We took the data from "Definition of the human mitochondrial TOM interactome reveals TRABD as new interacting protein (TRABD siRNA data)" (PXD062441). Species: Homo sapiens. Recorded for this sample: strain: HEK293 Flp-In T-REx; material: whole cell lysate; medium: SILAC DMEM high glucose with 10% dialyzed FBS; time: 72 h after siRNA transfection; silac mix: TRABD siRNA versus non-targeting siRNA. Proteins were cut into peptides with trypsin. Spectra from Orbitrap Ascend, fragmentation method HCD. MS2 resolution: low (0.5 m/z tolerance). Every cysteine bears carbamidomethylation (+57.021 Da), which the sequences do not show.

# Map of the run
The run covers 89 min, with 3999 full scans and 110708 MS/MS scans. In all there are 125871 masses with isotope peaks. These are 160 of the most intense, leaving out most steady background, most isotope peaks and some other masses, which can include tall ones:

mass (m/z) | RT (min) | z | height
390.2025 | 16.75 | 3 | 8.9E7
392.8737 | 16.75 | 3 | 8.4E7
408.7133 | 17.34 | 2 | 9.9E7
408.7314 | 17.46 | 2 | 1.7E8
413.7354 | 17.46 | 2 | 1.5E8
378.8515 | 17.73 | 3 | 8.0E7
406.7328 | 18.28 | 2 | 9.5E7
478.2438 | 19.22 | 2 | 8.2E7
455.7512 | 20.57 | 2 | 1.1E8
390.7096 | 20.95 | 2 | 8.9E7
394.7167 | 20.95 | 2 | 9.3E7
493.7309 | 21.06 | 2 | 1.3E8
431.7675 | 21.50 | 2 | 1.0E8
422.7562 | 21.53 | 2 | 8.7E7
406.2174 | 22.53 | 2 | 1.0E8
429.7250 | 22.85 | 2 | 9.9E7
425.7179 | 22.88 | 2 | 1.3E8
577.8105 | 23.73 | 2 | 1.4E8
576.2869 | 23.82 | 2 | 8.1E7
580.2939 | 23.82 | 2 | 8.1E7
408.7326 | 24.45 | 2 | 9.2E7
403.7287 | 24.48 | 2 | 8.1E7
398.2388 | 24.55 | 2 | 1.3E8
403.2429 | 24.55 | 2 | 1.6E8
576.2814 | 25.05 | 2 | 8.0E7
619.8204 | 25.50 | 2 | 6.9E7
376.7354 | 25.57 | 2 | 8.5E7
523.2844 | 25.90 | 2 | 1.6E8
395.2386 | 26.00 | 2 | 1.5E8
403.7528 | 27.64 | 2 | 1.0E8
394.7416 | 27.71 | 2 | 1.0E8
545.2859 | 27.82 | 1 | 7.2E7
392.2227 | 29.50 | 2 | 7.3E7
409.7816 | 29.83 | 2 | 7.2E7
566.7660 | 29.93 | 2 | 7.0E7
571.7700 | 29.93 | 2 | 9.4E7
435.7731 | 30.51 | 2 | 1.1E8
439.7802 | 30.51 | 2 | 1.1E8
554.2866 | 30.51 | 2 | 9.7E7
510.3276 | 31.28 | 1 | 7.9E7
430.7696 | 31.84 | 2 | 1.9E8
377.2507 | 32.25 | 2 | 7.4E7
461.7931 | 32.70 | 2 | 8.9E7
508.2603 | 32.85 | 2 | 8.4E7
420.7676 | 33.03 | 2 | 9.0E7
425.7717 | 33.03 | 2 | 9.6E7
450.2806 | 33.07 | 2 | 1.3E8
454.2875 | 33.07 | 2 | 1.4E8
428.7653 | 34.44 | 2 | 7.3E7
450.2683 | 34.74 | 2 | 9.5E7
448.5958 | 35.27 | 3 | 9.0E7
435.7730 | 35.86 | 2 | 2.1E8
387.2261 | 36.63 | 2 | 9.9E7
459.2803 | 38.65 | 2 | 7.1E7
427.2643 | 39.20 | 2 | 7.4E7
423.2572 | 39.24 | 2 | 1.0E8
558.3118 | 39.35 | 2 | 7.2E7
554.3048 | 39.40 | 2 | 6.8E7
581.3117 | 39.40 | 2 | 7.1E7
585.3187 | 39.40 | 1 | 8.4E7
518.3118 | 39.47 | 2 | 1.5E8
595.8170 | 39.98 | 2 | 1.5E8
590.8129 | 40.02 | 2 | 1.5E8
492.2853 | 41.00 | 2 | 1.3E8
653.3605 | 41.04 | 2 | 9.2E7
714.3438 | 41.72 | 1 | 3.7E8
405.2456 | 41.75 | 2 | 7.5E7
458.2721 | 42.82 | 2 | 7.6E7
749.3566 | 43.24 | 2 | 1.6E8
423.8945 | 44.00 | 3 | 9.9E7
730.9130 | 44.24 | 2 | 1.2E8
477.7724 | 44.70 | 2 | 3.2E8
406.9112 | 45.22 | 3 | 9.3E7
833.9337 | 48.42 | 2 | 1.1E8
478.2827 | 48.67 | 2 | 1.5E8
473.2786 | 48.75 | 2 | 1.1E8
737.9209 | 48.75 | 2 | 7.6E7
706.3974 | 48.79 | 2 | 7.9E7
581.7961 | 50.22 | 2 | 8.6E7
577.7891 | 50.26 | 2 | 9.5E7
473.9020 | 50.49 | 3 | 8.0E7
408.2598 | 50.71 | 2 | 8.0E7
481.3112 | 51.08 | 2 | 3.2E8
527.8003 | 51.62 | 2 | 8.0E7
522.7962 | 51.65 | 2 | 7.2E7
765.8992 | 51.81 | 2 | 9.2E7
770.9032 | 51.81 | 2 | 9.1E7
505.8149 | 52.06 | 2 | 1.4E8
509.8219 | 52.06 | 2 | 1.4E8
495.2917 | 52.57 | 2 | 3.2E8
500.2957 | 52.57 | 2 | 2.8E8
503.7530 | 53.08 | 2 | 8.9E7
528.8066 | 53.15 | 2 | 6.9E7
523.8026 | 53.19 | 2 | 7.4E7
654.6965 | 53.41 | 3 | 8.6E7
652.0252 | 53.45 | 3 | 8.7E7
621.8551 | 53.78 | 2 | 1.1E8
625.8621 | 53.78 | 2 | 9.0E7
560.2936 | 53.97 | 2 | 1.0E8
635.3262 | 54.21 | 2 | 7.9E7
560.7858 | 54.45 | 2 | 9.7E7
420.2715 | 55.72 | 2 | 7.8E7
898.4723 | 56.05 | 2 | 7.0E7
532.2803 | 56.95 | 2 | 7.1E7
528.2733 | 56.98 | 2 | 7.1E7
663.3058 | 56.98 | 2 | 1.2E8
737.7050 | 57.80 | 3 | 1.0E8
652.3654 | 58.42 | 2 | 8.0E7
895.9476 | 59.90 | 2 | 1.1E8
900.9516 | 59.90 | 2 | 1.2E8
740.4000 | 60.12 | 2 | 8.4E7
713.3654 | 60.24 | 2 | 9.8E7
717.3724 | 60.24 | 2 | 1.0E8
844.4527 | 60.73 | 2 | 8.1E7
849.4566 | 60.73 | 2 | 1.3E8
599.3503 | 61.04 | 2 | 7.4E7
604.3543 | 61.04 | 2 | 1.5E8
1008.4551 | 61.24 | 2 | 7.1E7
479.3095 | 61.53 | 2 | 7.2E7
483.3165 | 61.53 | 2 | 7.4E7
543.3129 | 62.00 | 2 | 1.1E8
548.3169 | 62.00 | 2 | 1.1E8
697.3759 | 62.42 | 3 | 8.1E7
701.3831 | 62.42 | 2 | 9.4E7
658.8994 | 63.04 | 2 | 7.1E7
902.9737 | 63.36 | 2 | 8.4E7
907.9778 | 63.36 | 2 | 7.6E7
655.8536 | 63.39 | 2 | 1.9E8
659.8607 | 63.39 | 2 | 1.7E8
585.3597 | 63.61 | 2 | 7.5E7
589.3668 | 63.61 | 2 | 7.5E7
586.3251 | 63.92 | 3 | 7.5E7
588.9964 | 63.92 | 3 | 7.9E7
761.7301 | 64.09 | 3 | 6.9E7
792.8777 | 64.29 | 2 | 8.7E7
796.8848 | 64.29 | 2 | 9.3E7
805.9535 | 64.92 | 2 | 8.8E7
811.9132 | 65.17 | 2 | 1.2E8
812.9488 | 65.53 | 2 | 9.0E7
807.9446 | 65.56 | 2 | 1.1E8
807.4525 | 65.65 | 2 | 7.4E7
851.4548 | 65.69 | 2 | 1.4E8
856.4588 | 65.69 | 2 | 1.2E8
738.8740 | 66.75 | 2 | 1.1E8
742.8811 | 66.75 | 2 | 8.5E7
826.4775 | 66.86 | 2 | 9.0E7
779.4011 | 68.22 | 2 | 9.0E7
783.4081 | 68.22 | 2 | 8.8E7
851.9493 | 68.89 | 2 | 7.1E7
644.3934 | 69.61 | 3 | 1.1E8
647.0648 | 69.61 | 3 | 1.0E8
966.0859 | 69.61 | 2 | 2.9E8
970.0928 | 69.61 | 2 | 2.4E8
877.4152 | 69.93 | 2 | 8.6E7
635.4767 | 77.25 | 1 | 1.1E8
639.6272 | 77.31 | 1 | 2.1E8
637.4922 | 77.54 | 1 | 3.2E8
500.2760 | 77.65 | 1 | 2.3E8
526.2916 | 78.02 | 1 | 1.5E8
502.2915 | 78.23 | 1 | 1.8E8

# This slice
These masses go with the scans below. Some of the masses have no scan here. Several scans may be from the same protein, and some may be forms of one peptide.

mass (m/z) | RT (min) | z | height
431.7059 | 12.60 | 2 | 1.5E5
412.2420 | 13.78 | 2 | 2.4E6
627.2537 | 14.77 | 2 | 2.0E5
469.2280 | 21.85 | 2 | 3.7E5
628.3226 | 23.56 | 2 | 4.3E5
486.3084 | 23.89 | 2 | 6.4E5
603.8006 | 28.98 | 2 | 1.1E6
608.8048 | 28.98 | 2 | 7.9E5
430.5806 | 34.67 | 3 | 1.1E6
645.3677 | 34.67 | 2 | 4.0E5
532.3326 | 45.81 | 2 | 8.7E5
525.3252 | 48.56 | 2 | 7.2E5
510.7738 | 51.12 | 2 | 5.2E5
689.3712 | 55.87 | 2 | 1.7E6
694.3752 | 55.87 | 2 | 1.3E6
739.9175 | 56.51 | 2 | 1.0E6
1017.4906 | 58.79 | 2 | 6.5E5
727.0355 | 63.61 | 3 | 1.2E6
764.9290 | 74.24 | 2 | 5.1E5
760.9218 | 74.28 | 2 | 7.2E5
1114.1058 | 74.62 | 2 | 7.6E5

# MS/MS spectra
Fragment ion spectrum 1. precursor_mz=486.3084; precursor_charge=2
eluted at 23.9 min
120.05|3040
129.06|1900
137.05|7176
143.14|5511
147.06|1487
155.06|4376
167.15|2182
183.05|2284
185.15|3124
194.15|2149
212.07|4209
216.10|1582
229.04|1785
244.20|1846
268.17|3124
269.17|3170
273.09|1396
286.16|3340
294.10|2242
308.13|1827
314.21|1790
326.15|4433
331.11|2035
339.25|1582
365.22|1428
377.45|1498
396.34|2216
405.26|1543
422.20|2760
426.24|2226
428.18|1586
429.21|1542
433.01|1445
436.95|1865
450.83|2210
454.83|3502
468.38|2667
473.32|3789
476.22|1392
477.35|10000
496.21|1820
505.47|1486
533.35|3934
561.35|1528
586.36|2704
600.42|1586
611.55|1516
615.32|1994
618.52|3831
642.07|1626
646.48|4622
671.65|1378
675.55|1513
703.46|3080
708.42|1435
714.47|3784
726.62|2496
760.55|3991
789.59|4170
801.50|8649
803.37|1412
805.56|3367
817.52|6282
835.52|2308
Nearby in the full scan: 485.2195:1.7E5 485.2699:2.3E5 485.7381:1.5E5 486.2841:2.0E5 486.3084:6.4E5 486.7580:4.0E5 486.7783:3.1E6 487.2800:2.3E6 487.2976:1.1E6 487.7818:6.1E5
ID: R(+10.01)PIVGLGGGK(+8.01)
ID confidence: very strong
Protein: Four and a half LIM domains protein 3 (FHL3, Q13643)
Labelled peaks:
137.05  y1-H2O
155.06  y1
194.15  y2-H2O
212.07  y2
269.17  y3
308.13  y4-H2O
326.15  y4
476.22  b4
477.35  precursor-H2O 2+
496.21  y6
533.35  b5
646.48  b6
703.46  b7
708.42  y8
760.55  b8
805.56  y9
817.52  b9

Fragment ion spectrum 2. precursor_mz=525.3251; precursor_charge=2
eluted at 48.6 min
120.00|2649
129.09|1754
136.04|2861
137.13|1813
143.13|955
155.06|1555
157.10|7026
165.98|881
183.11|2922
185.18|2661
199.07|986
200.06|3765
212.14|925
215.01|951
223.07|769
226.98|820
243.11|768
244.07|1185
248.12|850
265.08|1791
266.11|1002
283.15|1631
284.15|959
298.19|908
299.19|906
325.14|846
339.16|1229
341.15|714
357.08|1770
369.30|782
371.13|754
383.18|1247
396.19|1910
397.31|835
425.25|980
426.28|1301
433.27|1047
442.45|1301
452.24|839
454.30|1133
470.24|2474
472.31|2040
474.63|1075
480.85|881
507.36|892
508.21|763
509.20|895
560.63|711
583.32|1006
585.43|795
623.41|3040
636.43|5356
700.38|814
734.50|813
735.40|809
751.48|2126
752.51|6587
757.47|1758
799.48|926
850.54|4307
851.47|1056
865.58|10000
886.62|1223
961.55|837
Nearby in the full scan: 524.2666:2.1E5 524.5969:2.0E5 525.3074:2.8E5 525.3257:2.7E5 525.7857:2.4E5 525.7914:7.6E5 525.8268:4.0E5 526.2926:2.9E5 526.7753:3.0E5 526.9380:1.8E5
ID: AIIENLIQK(+8.01)
ID confidence: very strong
Protein: Carboxypeptidase D (CPD, O75976)
Labelled peaks:
155.06  y1
157.10  a2
185.18  b2
283.15  y2
298.19  b3
396.19  y3
433.27  y7 2+
623.41  y5
636.43  b6-H2O
752.51  y6
865.58  y7
961.55  y8-NH3

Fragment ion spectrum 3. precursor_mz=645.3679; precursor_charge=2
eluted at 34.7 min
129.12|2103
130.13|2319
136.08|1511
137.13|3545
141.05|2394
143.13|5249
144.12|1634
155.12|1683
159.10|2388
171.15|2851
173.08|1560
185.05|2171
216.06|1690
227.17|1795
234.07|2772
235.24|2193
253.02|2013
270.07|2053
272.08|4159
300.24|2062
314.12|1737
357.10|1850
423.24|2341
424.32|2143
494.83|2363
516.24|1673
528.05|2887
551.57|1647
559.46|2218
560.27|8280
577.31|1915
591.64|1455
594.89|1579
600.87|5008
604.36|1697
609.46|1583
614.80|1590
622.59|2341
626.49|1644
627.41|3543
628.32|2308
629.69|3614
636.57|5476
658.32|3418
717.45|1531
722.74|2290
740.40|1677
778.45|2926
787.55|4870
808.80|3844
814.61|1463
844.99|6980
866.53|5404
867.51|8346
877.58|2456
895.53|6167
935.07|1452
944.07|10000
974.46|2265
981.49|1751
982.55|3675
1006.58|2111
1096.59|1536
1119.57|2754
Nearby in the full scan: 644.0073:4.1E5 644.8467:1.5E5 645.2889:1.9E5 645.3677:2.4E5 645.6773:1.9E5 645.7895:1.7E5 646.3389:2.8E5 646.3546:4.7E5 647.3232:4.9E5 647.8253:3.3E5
ID: AVIEHNLLSASK(+8.01)
ID confidence: very strong
Protein: COP9 signalosome complex subunit 4 (COPS4, Q9BT78)
Labelled peaks:
137.13  y1-H2O
143.13  a2
155.12  y1
171.15  b2
560.27  y10 2+
626.49  y6
636.57  precursor-H2O 2+
740.40  y7
877.58  y8
1006.58  y9
1119.57  y10

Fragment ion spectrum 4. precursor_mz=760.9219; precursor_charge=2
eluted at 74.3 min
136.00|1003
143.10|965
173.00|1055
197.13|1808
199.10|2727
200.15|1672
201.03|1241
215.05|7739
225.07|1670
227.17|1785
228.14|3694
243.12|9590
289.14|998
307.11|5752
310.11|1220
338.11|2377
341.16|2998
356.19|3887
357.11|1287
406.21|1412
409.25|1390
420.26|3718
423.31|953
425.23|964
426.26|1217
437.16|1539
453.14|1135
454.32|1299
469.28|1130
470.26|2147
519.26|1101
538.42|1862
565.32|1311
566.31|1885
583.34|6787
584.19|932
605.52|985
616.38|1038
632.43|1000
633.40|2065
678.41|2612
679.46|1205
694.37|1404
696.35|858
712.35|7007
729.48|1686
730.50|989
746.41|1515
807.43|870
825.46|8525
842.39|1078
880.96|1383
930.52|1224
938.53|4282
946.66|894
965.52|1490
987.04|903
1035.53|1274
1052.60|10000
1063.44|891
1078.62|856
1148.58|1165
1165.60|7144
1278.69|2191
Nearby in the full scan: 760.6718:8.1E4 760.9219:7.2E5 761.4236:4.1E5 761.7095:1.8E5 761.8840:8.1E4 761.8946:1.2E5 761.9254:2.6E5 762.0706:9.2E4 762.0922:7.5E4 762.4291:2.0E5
ID: ELLLNLIEYLCK
ID confidence: very strong
Protein: Carboxypeptidase D (CPD, O75976)
Labelled peaks:
136.00  imm. Y
215.05  a2
225.07  b2-H2O
243.12  b2
289.14  y2-H2O
307.11  y2
338.11  b3-H2O
356.19  b3
357.11  b3 13C
420.26  y3
469.28  b4
565.32  b5-H2O or y4-H2O
566.31  b5-NH3
583.34  b5 or y4
678.41  b6-H2O
679.46  b6-H2O 13C
696.35  b6 or y11 2+
712.35  y5
807.43  y6-H2O
825.46  y6
938.53  y7
1035.53  y8-NH3
1052.60  y8
1148.58  y9-NH3
1165.60  y9
1278.69  y10

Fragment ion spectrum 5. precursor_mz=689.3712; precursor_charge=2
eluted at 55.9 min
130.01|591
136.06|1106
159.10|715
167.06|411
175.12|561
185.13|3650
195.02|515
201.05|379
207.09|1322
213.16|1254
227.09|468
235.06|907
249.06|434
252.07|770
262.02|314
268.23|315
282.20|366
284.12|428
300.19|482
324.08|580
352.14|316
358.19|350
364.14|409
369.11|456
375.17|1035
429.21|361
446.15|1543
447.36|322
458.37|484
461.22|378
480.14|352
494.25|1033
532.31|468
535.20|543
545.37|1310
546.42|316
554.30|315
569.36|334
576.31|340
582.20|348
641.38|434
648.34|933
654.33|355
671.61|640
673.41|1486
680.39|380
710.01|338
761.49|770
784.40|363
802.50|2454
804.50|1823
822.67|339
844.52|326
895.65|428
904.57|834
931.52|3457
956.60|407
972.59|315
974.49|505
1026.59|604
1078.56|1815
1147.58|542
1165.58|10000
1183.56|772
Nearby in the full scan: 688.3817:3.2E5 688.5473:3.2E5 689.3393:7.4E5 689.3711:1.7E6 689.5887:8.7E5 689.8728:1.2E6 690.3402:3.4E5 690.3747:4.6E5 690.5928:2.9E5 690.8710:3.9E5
ID: VISFEEQVASIR
ID confidence: very strong
Protein: COP9 signalosome complex subunit 4 (COPS4, Q9BT78)
Labelled peaks:
175.12  y1
185.13  a2
213.16  b2
282.20  b3-H2O
300.19  b3
358.19  y3-NH3
375.17  y3
446.15  y4
545.37  y5
546.42  y5 13C
576.31  b5
673.41  y6
680.39  precursor-H2O 2+
784.40  y7-H2O
802.50  y7
904.57  a8
931.52  y8
1078.56  y9
1147.58  y10-H2O
1165.58  y10

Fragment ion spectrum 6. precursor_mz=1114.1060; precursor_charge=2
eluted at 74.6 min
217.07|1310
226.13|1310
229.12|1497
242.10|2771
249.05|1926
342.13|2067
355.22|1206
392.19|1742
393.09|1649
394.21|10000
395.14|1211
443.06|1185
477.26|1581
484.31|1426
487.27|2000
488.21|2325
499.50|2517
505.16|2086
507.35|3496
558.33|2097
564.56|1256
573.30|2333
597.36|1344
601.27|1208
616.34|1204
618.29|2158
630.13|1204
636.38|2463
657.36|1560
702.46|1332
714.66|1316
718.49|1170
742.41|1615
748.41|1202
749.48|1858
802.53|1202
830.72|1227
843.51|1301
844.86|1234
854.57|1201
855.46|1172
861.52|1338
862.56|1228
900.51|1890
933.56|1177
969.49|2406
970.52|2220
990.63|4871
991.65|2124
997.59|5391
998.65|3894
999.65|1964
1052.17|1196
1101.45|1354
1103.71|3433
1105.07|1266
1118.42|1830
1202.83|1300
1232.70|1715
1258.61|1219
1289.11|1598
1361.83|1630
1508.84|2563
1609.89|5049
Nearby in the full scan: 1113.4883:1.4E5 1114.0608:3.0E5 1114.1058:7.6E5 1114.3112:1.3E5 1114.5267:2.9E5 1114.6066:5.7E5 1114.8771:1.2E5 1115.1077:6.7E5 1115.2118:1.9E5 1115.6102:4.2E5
ID: LYNNITFEELGALLEIPAAK(+8.01)
ID confidence: very strong
Protein: COP9 signalosome complex subunit 4 (COPS4, Q9BT78)
Labelled peaks:
226.13  y2
394.21  y4
395.14  y4 13C
477.26  a4
487.27  b4-H2O
488.21  b4-NH3
505.16  b4
507.35  y5
601.27  b5-NH3
618.29  b5
636.38  y6
702.46  b6-NH3
749.48  y7
862.56  y8
933.56  y9
990.63  y10
991.65  y10 13C
1103.71  y11
1105.07  precursor-H2O 2+
1232.70  y12
1361.83  y13
1508.84  y14
1609.89  y15

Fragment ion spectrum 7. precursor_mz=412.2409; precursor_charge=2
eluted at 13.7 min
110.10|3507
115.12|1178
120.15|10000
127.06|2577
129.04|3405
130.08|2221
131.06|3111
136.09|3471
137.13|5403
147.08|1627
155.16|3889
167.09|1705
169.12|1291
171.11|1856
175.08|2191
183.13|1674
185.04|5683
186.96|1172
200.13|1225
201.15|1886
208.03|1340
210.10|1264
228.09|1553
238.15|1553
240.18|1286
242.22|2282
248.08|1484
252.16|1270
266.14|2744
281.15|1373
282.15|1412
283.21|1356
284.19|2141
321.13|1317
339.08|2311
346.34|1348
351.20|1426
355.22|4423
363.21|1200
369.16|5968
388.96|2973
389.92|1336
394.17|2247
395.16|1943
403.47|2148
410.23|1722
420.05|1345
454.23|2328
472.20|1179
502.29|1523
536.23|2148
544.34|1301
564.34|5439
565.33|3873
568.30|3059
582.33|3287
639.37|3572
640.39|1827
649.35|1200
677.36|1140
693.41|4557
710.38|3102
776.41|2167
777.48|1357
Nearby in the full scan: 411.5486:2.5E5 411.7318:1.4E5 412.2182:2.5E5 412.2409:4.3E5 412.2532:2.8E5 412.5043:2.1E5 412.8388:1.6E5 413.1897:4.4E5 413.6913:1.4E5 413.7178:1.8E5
ID: LQQVAEK(+8.01)
ID confidence: very strong
Protein: UDP-N-acetylhexosamine pyrophosphorylase (UAP1, Q16222)
Labelled peaks:
137.13  y1-H2O
155.16  y1
242.22  b2
266.14  y2-H2O
284.19  y2
355.22  y3
403.47  precursor-H2O 2+
454.23  y4
582.33  y5
710.38  y6

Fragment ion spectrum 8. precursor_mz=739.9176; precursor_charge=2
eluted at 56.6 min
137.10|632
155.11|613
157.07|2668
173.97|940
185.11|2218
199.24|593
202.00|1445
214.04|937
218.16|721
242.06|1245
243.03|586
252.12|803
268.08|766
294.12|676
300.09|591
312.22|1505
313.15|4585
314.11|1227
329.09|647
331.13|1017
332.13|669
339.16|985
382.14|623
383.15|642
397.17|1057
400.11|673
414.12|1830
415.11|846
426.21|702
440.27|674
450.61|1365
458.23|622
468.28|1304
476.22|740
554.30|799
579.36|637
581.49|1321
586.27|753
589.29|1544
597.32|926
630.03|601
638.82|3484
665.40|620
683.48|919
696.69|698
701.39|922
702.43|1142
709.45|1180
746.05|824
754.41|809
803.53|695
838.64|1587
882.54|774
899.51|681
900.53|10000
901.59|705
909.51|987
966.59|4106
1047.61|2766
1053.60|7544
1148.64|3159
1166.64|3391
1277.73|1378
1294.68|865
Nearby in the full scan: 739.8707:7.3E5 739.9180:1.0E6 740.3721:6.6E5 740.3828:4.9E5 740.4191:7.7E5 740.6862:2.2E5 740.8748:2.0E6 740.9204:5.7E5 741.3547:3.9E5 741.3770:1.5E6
ID: AIQLSGAEQLEALK(+8.01)
ID confidence: very strong
Protein: COP9 signalosome complex subunit 4 (COPS4, Q9BT78)
Labelled peaks:
137.10  y1-H2O
155.11  y1
157.07  a2
185.11  b2
268.08  y2
313.15  b3
339.16  y3
426.21  b4
468.28  y4
581.49  y5
709.45  y6
838.64  y7
909.51  y8
966.59  y9
1053.60  y10
1148.64  y11-H2O
1166.64  y11
1277.73  y12-NH3
1294.68  y12

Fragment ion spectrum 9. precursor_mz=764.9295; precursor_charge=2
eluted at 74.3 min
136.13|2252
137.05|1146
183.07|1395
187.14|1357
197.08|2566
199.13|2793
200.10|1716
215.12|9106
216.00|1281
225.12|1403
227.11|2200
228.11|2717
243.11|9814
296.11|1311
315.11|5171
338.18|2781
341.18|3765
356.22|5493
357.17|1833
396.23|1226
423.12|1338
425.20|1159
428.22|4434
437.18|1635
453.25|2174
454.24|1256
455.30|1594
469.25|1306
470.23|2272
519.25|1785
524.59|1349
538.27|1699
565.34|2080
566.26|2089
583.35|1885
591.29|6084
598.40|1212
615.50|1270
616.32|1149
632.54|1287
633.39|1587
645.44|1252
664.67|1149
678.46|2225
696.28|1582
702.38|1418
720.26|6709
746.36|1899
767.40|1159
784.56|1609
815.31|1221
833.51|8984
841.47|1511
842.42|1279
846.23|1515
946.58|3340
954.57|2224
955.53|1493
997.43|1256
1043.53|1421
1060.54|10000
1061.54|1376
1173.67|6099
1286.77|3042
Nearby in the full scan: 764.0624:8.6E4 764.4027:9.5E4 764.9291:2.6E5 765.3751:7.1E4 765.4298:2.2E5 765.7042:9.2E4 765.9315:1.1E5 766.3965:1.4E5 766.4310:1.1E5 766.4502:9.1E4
Against scan 4, this peptide measures about 8.02 Da heavier. Shared peaks include scan 4's b2, b3 and b4. Shifted by that mass: scan 4's y2 to 315.11, y3 to 428.22, y5 to 720.26, y6 to 833.51, y7 to 946.58.
ID: ELLLNLIEYLCK(+8.01)
ID confidence: very strong
Protein: Carboxypeptidase D (CPD, O75976)
Labelled peaks:
136.13  imm. Y
215.12  a2
225.12  b2-H2O
243.11  b2
315.11  y2
338.18  b3-H2O
356.22  b3
357.17  b3 13C
428.22  y3
469.25  b4
565.34  b5-H2O
566.26  b5-NH3
583.35  b5
591.29  y4
678.46  b6-H2O
696.28  b6
720.26  y5
833.51  y6
946.58  y7
1043.53  y8-NH3
1060.54  y8
1061.54  y8 13C
1173.67  y9
1286.77  y10

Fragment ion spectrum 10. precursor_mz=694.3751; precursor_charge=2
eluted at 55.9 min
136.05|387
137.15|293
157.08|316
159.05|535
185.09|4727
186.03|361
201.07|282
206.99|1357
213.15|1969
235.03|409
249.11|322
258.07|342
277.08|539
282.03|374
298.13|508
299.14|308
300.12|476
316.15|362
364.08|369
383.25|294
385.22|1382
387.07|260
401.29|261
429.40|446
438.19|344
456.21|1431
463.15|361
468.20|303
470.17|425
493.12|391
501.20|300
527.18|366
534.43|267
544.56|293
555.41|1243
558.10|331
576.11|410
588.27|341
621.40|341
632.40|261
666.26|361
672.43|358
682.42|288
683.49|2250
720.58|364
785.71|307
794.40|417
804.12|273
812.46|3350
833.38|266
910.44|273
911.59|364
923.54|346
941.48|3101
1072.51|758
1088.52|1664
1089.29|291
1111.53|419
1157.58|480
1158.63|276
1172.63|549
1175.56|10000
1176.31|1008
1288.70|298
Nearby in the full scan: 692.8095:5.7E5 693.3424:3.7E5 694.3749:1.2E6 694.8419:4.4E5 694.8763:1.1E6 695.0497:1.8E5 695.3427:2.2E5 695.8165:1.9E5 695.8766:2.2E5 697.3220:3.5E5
Compared with scan 5, the neutral mass is about 10.01 Da heavier. Recurring here: that scan's b2 and b3. Shifted by that mass: that scan's y3 to 385.22, y4 to 456.21, y5 to 555.41, y6 to 683.49, y7 to 812.46.
ID: VISFEEQVASIR(+10.01)
ID confidence: very strong
Protein: COP9 signalosome complex subunit 4 (COPS4, Q9BT78)
Labelled peaks:
185.09  y1 or a2
213.15  b2
298.13  y2
300.12  b3
385.22  y3
438.19  y4-H2O
456.21  y4
555.41  y5
588.27  y10 2+
666.26  y6-NH3
683.49  y6
794.40  y7-H2O
812.46  y7
833.38  b7
923.54  y8-H2O
941.48  y8
1072.51  b10-H2O
1088.52  y9
1157.58  y10-H2O
1175.56  y10
1288.70  y11

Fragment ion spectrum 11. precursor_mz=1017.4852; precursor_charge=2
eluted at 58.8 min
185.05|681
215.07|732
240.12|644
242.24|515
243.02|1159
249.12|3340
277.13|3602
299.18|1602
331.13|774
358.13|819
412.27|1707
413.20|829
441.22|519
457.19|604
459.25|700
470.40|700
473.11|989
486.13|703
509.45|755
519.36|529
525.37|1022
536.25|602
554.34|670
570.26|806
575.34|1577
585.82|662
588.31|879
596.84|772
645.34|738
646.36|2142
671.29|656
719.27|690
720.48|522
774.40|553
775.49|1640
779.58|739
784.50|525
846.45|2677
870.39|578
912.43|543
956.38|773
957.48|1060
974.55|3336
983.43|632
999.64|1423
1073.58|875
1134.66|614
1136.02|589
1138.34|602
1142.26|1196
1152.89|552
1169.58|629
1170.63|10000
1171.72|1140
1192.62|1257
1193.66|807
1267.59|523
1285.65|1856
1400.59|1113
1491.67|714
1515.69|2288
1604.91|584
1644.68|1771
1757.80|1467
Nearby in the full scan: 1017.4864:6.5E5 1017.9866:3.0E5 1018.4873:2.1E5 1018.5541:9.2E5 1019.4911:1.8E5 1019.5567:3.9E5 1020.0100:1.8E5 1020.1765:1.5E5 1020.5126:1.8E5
ID: LYLEDDDPVQAEAYINR(+10.01)
ID confidence: very strong
Protein: COP9 signalosome complex subunit 4 (COPS4, Q9BT78)
Labelled peaks:
185.05  y1
249.12  a2
277.13  b2
299.18  y2
412.27  y3
519.36  b4
575.34  y4
585.82  y10 2+
646.36  y5
775.49  y6
846.45  y7
870.39  y15-H2O 2+
957.48  y8-NH3
974.55  y8
1073.58  y9
1170.63  y10
1171.72  y10 13C
1267.59  y11-H2O
1285.65  y11
1400.59  y12
1515.69  y13
1644.68  y14
1757.80  y15

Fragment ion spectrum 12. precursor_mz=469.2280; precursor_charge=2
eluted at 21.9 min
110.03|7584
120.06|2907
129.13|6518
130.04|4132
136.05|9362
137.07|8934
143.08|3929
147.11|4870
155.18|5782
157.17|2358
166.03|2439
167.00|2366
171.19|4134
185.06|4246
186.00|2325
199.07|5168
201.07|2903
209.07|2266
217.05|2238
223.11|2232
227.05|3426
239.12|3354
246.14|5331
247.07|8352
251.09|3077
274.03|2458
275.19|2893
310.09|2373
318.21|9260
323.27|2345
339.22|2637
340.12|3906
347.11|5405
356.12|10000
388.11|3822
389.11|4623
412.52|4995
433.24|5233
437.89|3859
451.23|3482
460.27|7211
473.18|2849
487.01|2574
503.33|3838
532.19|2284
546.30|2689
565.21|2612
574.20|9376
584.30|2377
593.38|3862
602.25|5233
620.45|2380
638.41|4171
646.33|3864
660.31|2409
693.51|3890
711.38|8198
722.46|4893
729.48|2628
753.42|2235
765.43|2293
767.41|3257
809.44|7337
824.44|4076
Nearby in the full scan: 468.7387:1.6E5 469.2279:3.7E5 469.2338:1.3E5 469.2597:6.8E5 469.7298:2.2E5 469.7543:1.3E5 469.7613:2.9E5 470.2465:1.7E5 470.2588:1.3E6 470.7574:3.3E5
ID: QYNVDYK(+8.01)
ID confidence: very strong
Protein: COP9 signalosome complex subunit 4 (COPS4, Q9BT78)
Labelled peaks:
136.05  imm. Y
155.18  y1
274.03  b2-H2O
275.19  b2-NH3
318.21  y2
433.24  y3
460.27  precursor-H2O 2+
532.19  y4
620.45  b5
646.33  y5
765.43  b6-H2O
809.44  y6

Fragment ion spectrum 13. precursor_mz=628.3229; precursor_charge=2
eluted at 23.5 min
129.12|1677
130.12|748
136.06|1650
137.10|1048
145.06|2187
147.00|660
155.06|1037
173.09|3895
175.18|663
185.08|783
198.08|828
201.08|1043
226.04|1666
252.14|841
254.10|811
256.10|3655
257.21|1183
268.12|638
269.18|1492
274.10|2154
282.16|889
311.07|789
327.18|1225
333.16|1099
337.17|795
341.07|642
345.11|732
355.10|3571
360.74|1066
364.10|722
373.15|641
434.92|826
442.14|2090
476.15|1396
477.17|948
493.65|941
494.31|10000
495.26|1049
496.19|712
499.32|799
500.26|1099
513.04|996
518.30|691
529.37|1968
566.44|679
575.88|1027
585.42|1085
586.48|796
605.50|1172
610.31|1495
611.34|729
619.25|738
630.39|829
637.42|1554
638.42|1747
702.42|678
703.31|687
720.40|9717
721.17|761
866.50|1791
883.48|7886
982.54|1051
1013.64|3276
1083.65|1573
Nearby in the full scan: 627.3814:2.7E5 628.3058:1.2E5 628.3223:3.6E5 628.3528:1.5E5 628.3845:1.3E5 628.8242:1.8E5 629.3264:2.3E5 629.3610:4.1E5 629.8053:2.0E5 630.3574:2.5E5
ID: TATVYPEPQNK(+8.01)
ID confidence: very strong
Protein: NADP-dependent malic enzyme (ME1, P48163)
Labelled peaks:
136.06  imm. Y
145.06  a2
155.06  b2-H2O or y1
173.09  b2
252.14  y2-NH3
256.10  b3-H2O
269.18  y2
274.10  b3
345.11  a4
355.10  b4-H2O
360.74  y6 2+
373.15  b4
494.31  y4
495.26  y4 13C
518.30  b5-H2O
619.25  precursor-H2O 2+
702.42  y6-H2O
703.31  y6-NH3
720.40  y6
883.48  y7
982.54  y8
1083.65  y9

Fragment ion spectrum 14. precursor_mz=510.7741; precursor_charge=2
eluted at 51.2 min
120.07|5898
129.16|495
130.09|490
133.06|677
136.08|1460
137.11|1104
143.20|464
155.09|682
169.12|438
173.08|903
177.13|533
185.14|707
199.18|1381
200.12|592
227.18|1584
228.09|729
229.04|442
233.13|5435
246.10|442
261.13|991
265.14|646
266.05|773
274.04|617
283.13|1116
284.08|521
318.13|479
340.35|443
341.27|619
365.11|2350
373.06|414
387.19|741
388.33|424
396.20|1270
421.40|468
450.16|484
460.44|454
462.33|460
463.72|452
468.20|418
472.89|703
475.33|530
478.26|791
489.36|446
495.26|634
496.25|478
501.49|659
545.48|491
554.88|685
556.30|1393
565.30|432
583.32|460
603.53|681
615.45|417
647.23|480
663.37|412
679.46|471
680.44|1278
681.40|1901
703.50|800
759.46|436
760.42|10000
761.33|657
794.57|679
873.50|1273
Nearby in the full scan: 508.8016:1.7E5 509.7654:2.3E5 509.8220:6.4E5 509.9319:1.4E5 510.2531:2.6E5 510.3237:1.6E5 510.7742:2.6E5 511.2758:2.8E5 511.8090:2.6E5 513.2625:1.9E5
ID: FIGFCIQK(+8.01)
ID confidence: very strong
Protein: UDP-N-acetylhexosamine pyrophosphorylase (UAP1, Q16222)
Labelled peaks:
155.09  y1
233.13  a2
261.13  b2
265.14  y2-H2O
283.13  y2
318.13  b3
396.20  y3
556.30  y4
760.42  y6
761.33  y6 13C
873.50  y7

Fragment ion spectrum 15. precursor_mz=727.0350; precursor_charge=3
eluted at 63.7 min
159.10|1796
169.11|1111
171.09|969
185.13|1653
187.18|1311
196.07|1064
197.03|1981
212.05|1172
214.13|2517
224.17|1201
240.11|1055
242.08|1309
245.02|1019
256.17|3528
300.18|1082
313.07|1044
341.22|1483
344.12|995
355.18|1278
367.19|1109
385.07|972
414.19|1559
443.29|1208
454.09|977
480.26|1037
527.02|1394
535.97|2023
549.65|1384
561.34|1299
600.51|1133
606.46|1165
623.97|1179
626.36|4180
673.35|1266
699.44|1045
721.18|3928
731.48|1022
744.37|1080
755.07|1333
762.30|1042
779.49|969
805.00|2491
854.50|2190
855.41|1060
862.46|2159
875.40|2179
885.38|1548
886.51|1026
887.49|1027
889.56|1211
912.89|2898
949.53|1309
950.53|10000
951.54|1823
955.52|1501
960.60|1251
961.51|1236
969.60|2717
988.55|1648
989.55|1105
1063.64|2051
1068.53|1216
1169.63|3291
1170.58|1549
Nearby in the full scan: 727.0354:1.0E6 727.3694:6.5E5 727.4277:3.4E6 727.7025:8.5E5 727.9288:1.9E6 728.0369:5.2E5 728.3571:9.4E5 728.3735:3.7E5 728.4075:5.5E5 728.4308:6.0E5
ID: QLLTDFCTHLPNLPDSTAK(+8.01)
ID confidence: very strong
Protein: COP9 signalosome complex subunit 4 (COPS4, Q9BT78)
Labelled peaks:
214.13  a2
224.17  b2-H2O
242.08  b2
355.18  b3
414.19  y4
606.46  b10-H2O 2+
626.36  y6
731.48  y13 2+
805.00  y14 2+
862.46  y15 2+
912.89  y16 2+
950.53  y9
951.54  y9 13C
969.60  y17 2+
1063.64  y10

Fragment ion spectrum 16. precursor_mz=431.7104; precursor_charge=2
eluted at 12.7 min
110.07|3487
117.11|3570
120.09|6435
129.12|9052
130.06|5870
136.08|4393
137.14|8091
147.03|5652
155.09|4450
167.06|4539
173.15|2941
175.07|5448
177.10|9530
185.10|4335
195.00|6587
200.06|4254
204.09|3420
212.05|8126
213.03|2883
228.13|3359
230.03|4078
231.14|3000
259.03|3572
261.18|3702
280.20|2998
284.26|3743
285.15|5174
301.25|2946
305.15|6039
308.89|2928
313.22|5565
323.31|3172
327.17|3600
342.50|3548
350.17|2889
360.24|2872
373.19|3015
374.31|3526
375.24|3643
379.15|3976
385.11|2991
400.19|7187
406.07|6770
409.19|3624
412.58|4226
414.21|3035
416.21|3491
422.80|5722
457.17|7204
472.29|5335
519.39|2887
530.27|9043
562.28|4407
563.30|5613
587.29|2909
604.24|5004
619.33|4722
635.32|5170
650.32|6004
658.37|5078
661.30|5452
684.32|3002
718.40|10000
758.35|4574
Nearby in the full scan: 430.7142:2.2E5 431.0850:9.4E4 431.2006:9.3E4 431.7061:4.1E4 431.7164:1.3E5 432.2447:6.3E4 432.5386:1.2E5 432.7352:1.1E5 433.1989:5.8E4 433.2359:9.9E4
ID: GSGGFGSTGK(+8.01)
ID confidence: very strong
Protein: Deoxyuridine 5'-triphosphate nucleotidohydrolase, mitochondrial (DUT, P33316)
Labelled peaks:
120.09  imm. F
155.09  y1
212.05  y2
259.03  b4
313.22  y3
400.19  y4
406.07  b5
422.80  precursor-H2O 2+
457.17  y5
587.29  y6-NH3
604.24  y6
661.30  y7
718.40  y8

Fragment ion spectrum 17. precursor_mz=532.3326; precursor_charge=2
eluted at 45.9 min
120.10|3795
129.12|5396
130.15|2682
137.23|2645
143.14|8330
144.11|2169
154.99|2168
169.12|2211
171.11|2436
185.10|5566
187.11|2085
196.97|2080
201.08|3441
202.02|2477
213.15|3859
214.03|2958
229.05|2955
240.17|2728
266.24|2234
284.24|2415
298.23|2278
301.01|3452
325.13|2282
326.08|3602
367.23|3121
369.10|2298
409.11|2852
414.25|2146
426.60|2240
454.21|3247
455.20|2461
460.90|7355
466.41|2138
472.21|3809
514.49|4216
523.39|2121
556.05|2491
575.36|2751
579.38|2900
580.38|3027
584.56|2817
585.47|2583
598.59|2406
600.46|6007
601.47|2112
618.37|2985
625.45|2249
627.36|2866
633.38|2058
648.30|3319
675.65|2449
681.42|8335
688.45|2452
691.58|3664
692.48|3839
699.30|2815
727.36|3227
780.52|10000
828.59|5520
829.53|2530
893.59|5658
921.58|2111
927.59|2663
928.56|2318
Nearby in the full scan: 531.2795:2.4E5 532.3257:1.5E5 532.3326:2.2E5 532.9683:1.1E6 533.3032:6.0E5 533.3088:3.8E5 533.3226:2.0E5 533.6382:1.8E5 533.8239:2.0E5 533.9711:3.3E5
ID: AVIVLNEGIK(+8.01)
ID confidence: very strong
Protein: Carboxypeptidase D (CPD, O75976)
Labelled peaks:
137.23  y1-H2O
143.14  a2
154.99  y1
171.11  b2
266.24  b3-H2O
284.24  b3
325.13  y3
454.21  y4
523.39  precursor-H2O 2+
681.42  y6
780.52  y7
893.59  y8

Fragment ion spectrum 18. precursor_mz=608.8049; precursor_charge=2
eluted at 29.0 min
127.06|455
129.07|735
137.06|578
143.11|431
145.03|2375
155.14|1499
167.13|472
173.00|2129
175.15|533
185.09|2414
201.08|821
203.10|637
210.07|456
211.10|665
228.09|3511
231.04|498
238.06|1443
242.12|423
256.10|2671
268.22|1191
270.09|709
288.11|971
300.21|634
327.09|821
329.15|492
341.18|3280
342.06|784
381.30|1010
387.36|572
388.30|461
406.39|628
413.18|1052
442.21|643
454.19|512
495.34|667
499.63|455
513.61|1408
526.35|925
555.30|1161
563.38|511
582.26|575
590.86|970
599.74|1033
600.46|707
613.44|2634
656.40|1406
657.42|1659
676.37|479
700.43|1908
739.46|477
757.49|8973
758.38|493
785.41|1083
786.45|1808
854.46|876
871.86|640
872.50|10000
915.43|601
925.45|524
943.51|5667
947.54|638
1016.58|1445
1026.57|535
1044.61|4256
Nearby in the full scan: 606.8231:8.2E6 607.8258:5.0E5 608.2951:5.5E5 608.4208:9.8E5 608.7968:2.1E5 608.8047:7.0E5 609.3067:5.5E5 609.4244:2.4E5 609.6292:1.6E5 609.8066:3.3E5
ID: ATTADGSSILDR(+10.01)
ID confidence: very strong
Protein: COP9 signalosome complex subunit 4 (COPS4, Q9BT78)
Labelled peaks:
145.03  a2
155.14  b2-H2O
167.13  y1-H2O
173.00  b2
185.09  y1
256.10  b3-H2O
300.21  y2
327.09  b4-H2O
413.18  y3
442.21  b5-H2O
526.35  y4
599.74  precursor-H2O 2+
613.44  y5
700.43  y6
739.46  y7-H2O
757.49  y7
758.38  y7 13C
786.45  b9-H2O
854.46  y8-H2O
872.50  y8
925.45  y9-H2O
943.51  y9
1026.57  y10-H2O
1044.61  y10

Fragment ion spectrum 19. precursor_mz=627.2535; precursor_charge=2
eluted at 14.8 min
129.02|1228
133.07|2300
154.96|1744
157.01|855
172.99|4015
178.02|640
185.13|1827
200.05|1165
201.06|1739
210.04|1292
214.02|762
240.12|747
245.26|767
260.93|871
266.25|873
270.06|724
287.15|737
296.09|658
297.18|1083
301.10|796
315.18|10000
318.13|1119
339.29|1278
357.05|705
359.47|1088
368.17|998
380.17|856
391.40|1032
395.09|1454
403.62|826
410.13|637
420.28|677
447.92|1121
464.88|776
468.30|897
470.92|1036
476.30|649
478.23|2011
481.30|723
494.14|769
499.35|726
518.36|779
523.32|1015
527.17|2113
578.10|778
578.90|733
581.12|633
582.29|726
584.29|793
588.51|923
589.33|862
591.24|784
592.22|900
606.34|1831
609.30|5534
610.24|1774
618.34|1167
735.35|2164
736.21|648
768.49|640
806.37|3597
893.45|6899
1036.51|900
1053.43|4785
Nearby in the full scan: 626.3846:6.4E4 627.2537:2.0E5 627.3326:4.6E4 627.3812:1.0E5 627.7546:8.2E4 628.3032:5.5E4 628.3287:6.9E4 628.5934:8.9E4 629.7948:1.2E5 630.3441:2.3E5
ID: AECSAEQCYK(+8.01)
ID confidence: very strong
Protein: NADP-dependent malic enzyme (ME1, P48163)
Labelled peaks:
172.99  a2
201.06  b2
301.10  y2-NH3
318.13  y2
368.17  y5 2+
403.62  y6 2+
420.28  a4
478.23  y3
518.36  y8-H2O 2+
527.17  y8 2+
592.22  y9 2+
606.34  y4
618.34  precursor-H2O 2+
735.35  y5
736.21  y5 13C
806.37  y6
893.45  y7
1053.43  y8

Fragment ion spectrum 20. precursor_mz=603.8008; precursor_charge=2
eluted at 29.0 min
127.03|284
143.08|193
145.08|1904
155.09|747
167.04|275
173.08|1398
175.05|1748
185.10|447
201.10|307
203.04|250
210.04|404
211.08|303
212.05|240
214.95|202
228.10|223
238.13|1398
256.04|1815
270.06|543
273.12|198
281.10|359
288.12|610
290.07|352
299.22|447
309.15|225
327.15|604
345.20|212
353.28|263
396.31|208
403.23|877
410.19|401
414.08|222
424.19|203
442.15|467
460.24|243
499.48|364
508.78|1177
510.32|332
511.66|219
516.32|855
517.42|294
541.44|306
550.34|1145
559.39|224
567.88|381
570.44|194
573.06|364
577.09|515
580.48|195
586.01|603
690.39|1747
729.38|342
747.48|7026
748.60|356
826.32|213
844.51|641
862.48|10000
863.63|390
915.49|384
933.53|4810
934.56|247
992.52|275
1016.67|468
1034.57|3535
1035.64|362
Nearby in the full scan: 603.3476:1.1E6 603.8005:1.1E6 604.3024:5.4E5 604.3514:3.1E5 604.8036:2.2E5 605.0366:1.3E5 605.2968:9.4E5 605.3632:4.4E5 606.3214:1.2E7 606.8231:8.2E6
Against scan 18, the neutral mass is about 10.01 Da lighter. Recurring here: that scan's b2. Shifted by that mass: scan 18's y1 to 175.05, y2 to 290.07, y3 to 403.23, y4 to 516.32, y6 to 690.39.
ID: ATTADGSSILDR
ID confidence: very strong
Protein: COP9 signalosome complex subunit 4 (COPS4, Q9BT78)
Labelled peaks:
145.08  a2
155.09  b2-H2O
173.08  b2
175.05  y1
256.04  b3-H2O
273.12  y2-NH3
290.07  y2
327.15  b4-H2O
345.20  b4
403.23  y3
442.15  b5-H2O
460.24  b5
508.78  y10-H2O 2+
516.32  y4
517.42  y4 13C
690.39  y6
729.38  y7-H2O
747.48  y7
748.60  y7 13C
844.51  y8-H2O
862.48  y8
863.63  y8 13C
915.49  y9-H2O
933.53  y9
934.56  y9 13C
1034.57  y10
1035.64  y10 13C

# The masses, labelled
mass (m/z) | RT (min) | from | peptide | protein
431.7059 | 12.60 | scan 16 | GSGGFGSTGK(+8.01) | DUT
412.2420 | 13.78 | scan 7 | LQQVAEK(+8.01) | UAP1
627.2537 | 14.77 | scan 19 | AECSAEQCYK(+8.01) | ME1
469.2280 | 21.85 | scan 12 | QYNVDYK(+8.01) | COPS4
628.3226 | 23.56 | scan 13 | TATVYPEPQNK(+8.01) | ME1
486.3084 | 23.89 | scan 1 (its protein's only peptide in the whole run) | R(+10.01)PIVGLGGGK(+8.01) | FHL3 (rests on one peptide)
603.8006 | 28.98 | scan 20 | ATTADGSSILDR | COPS4
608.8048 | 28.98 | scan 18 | ATTADGSSILDR(+10.01) | COPS4
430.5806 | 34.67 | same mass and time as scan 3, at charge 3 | AVIEHNLLSASK(+8.01) | COPS4
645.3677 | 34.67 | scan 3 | AVIEHNLLSASK(+8.01) | COPS4
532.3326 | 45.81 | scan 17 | AVIVLNEGIK(+8.01) | CPD
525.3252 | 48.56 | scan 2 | AIIENLIQK(+8.01) | CPD
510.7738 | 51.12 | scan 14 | FIGFCIQK(+8.01) | UAP1
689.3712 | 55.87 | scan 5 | VISFEEQVASIR | COPS4
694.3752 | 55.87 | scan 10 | VISFEEQVASIR(+10.01) | COPS4
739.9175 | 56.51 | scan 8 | AIQLSGAEQLEALK(+8.01) | COPS4
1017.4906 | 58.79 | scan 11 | LYLEDDDPVQAEAYINR(+10.01) | COPS4
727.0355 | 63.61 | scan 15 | QLLTDFCTHLPNLPDSTAK(+8.01) | COPS4
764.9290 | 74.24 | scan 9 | ELLLNLIEYLCK(+8.01) | CPD
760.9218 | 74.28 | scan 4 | ELLLNLIEYLCK | CPD
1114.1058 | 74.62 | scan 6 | LYNNITFEELGALLEIPAAK(+8.01) | COPS4

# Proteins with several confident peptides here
- Scans 2, 4, 9 and 17: 3 peptides of Carboxypeptidase D (CPD, O75976). These scans cover residues 572-583, 1078-1086 and 1230-1239 of its 1380 residues.
- Scans 3, 5, 6, 8, 10, 11, 12, 15, 18 and 20: 8 peptides of COP9 signalosome complex subunit 4 (COPS4, Q9BT78). These scans cover residues 33-46, 64-82, 96-107, 138-144, 154-170 and 291-334 of its 406 residues.
- Scans 7 and 14: 2 peptides of UDP-N-acetylhexosamine pyrophosphorylase (UAP1, Q16222). These scans cover residues 146-152 and 264-271 of its 522 residues.
- Scans 13 and 19: 2 peptides of NADP-dependent malic enzyme (ME1, P48163). These scans cover residues 413-422 and 526-536 of its 572 residues.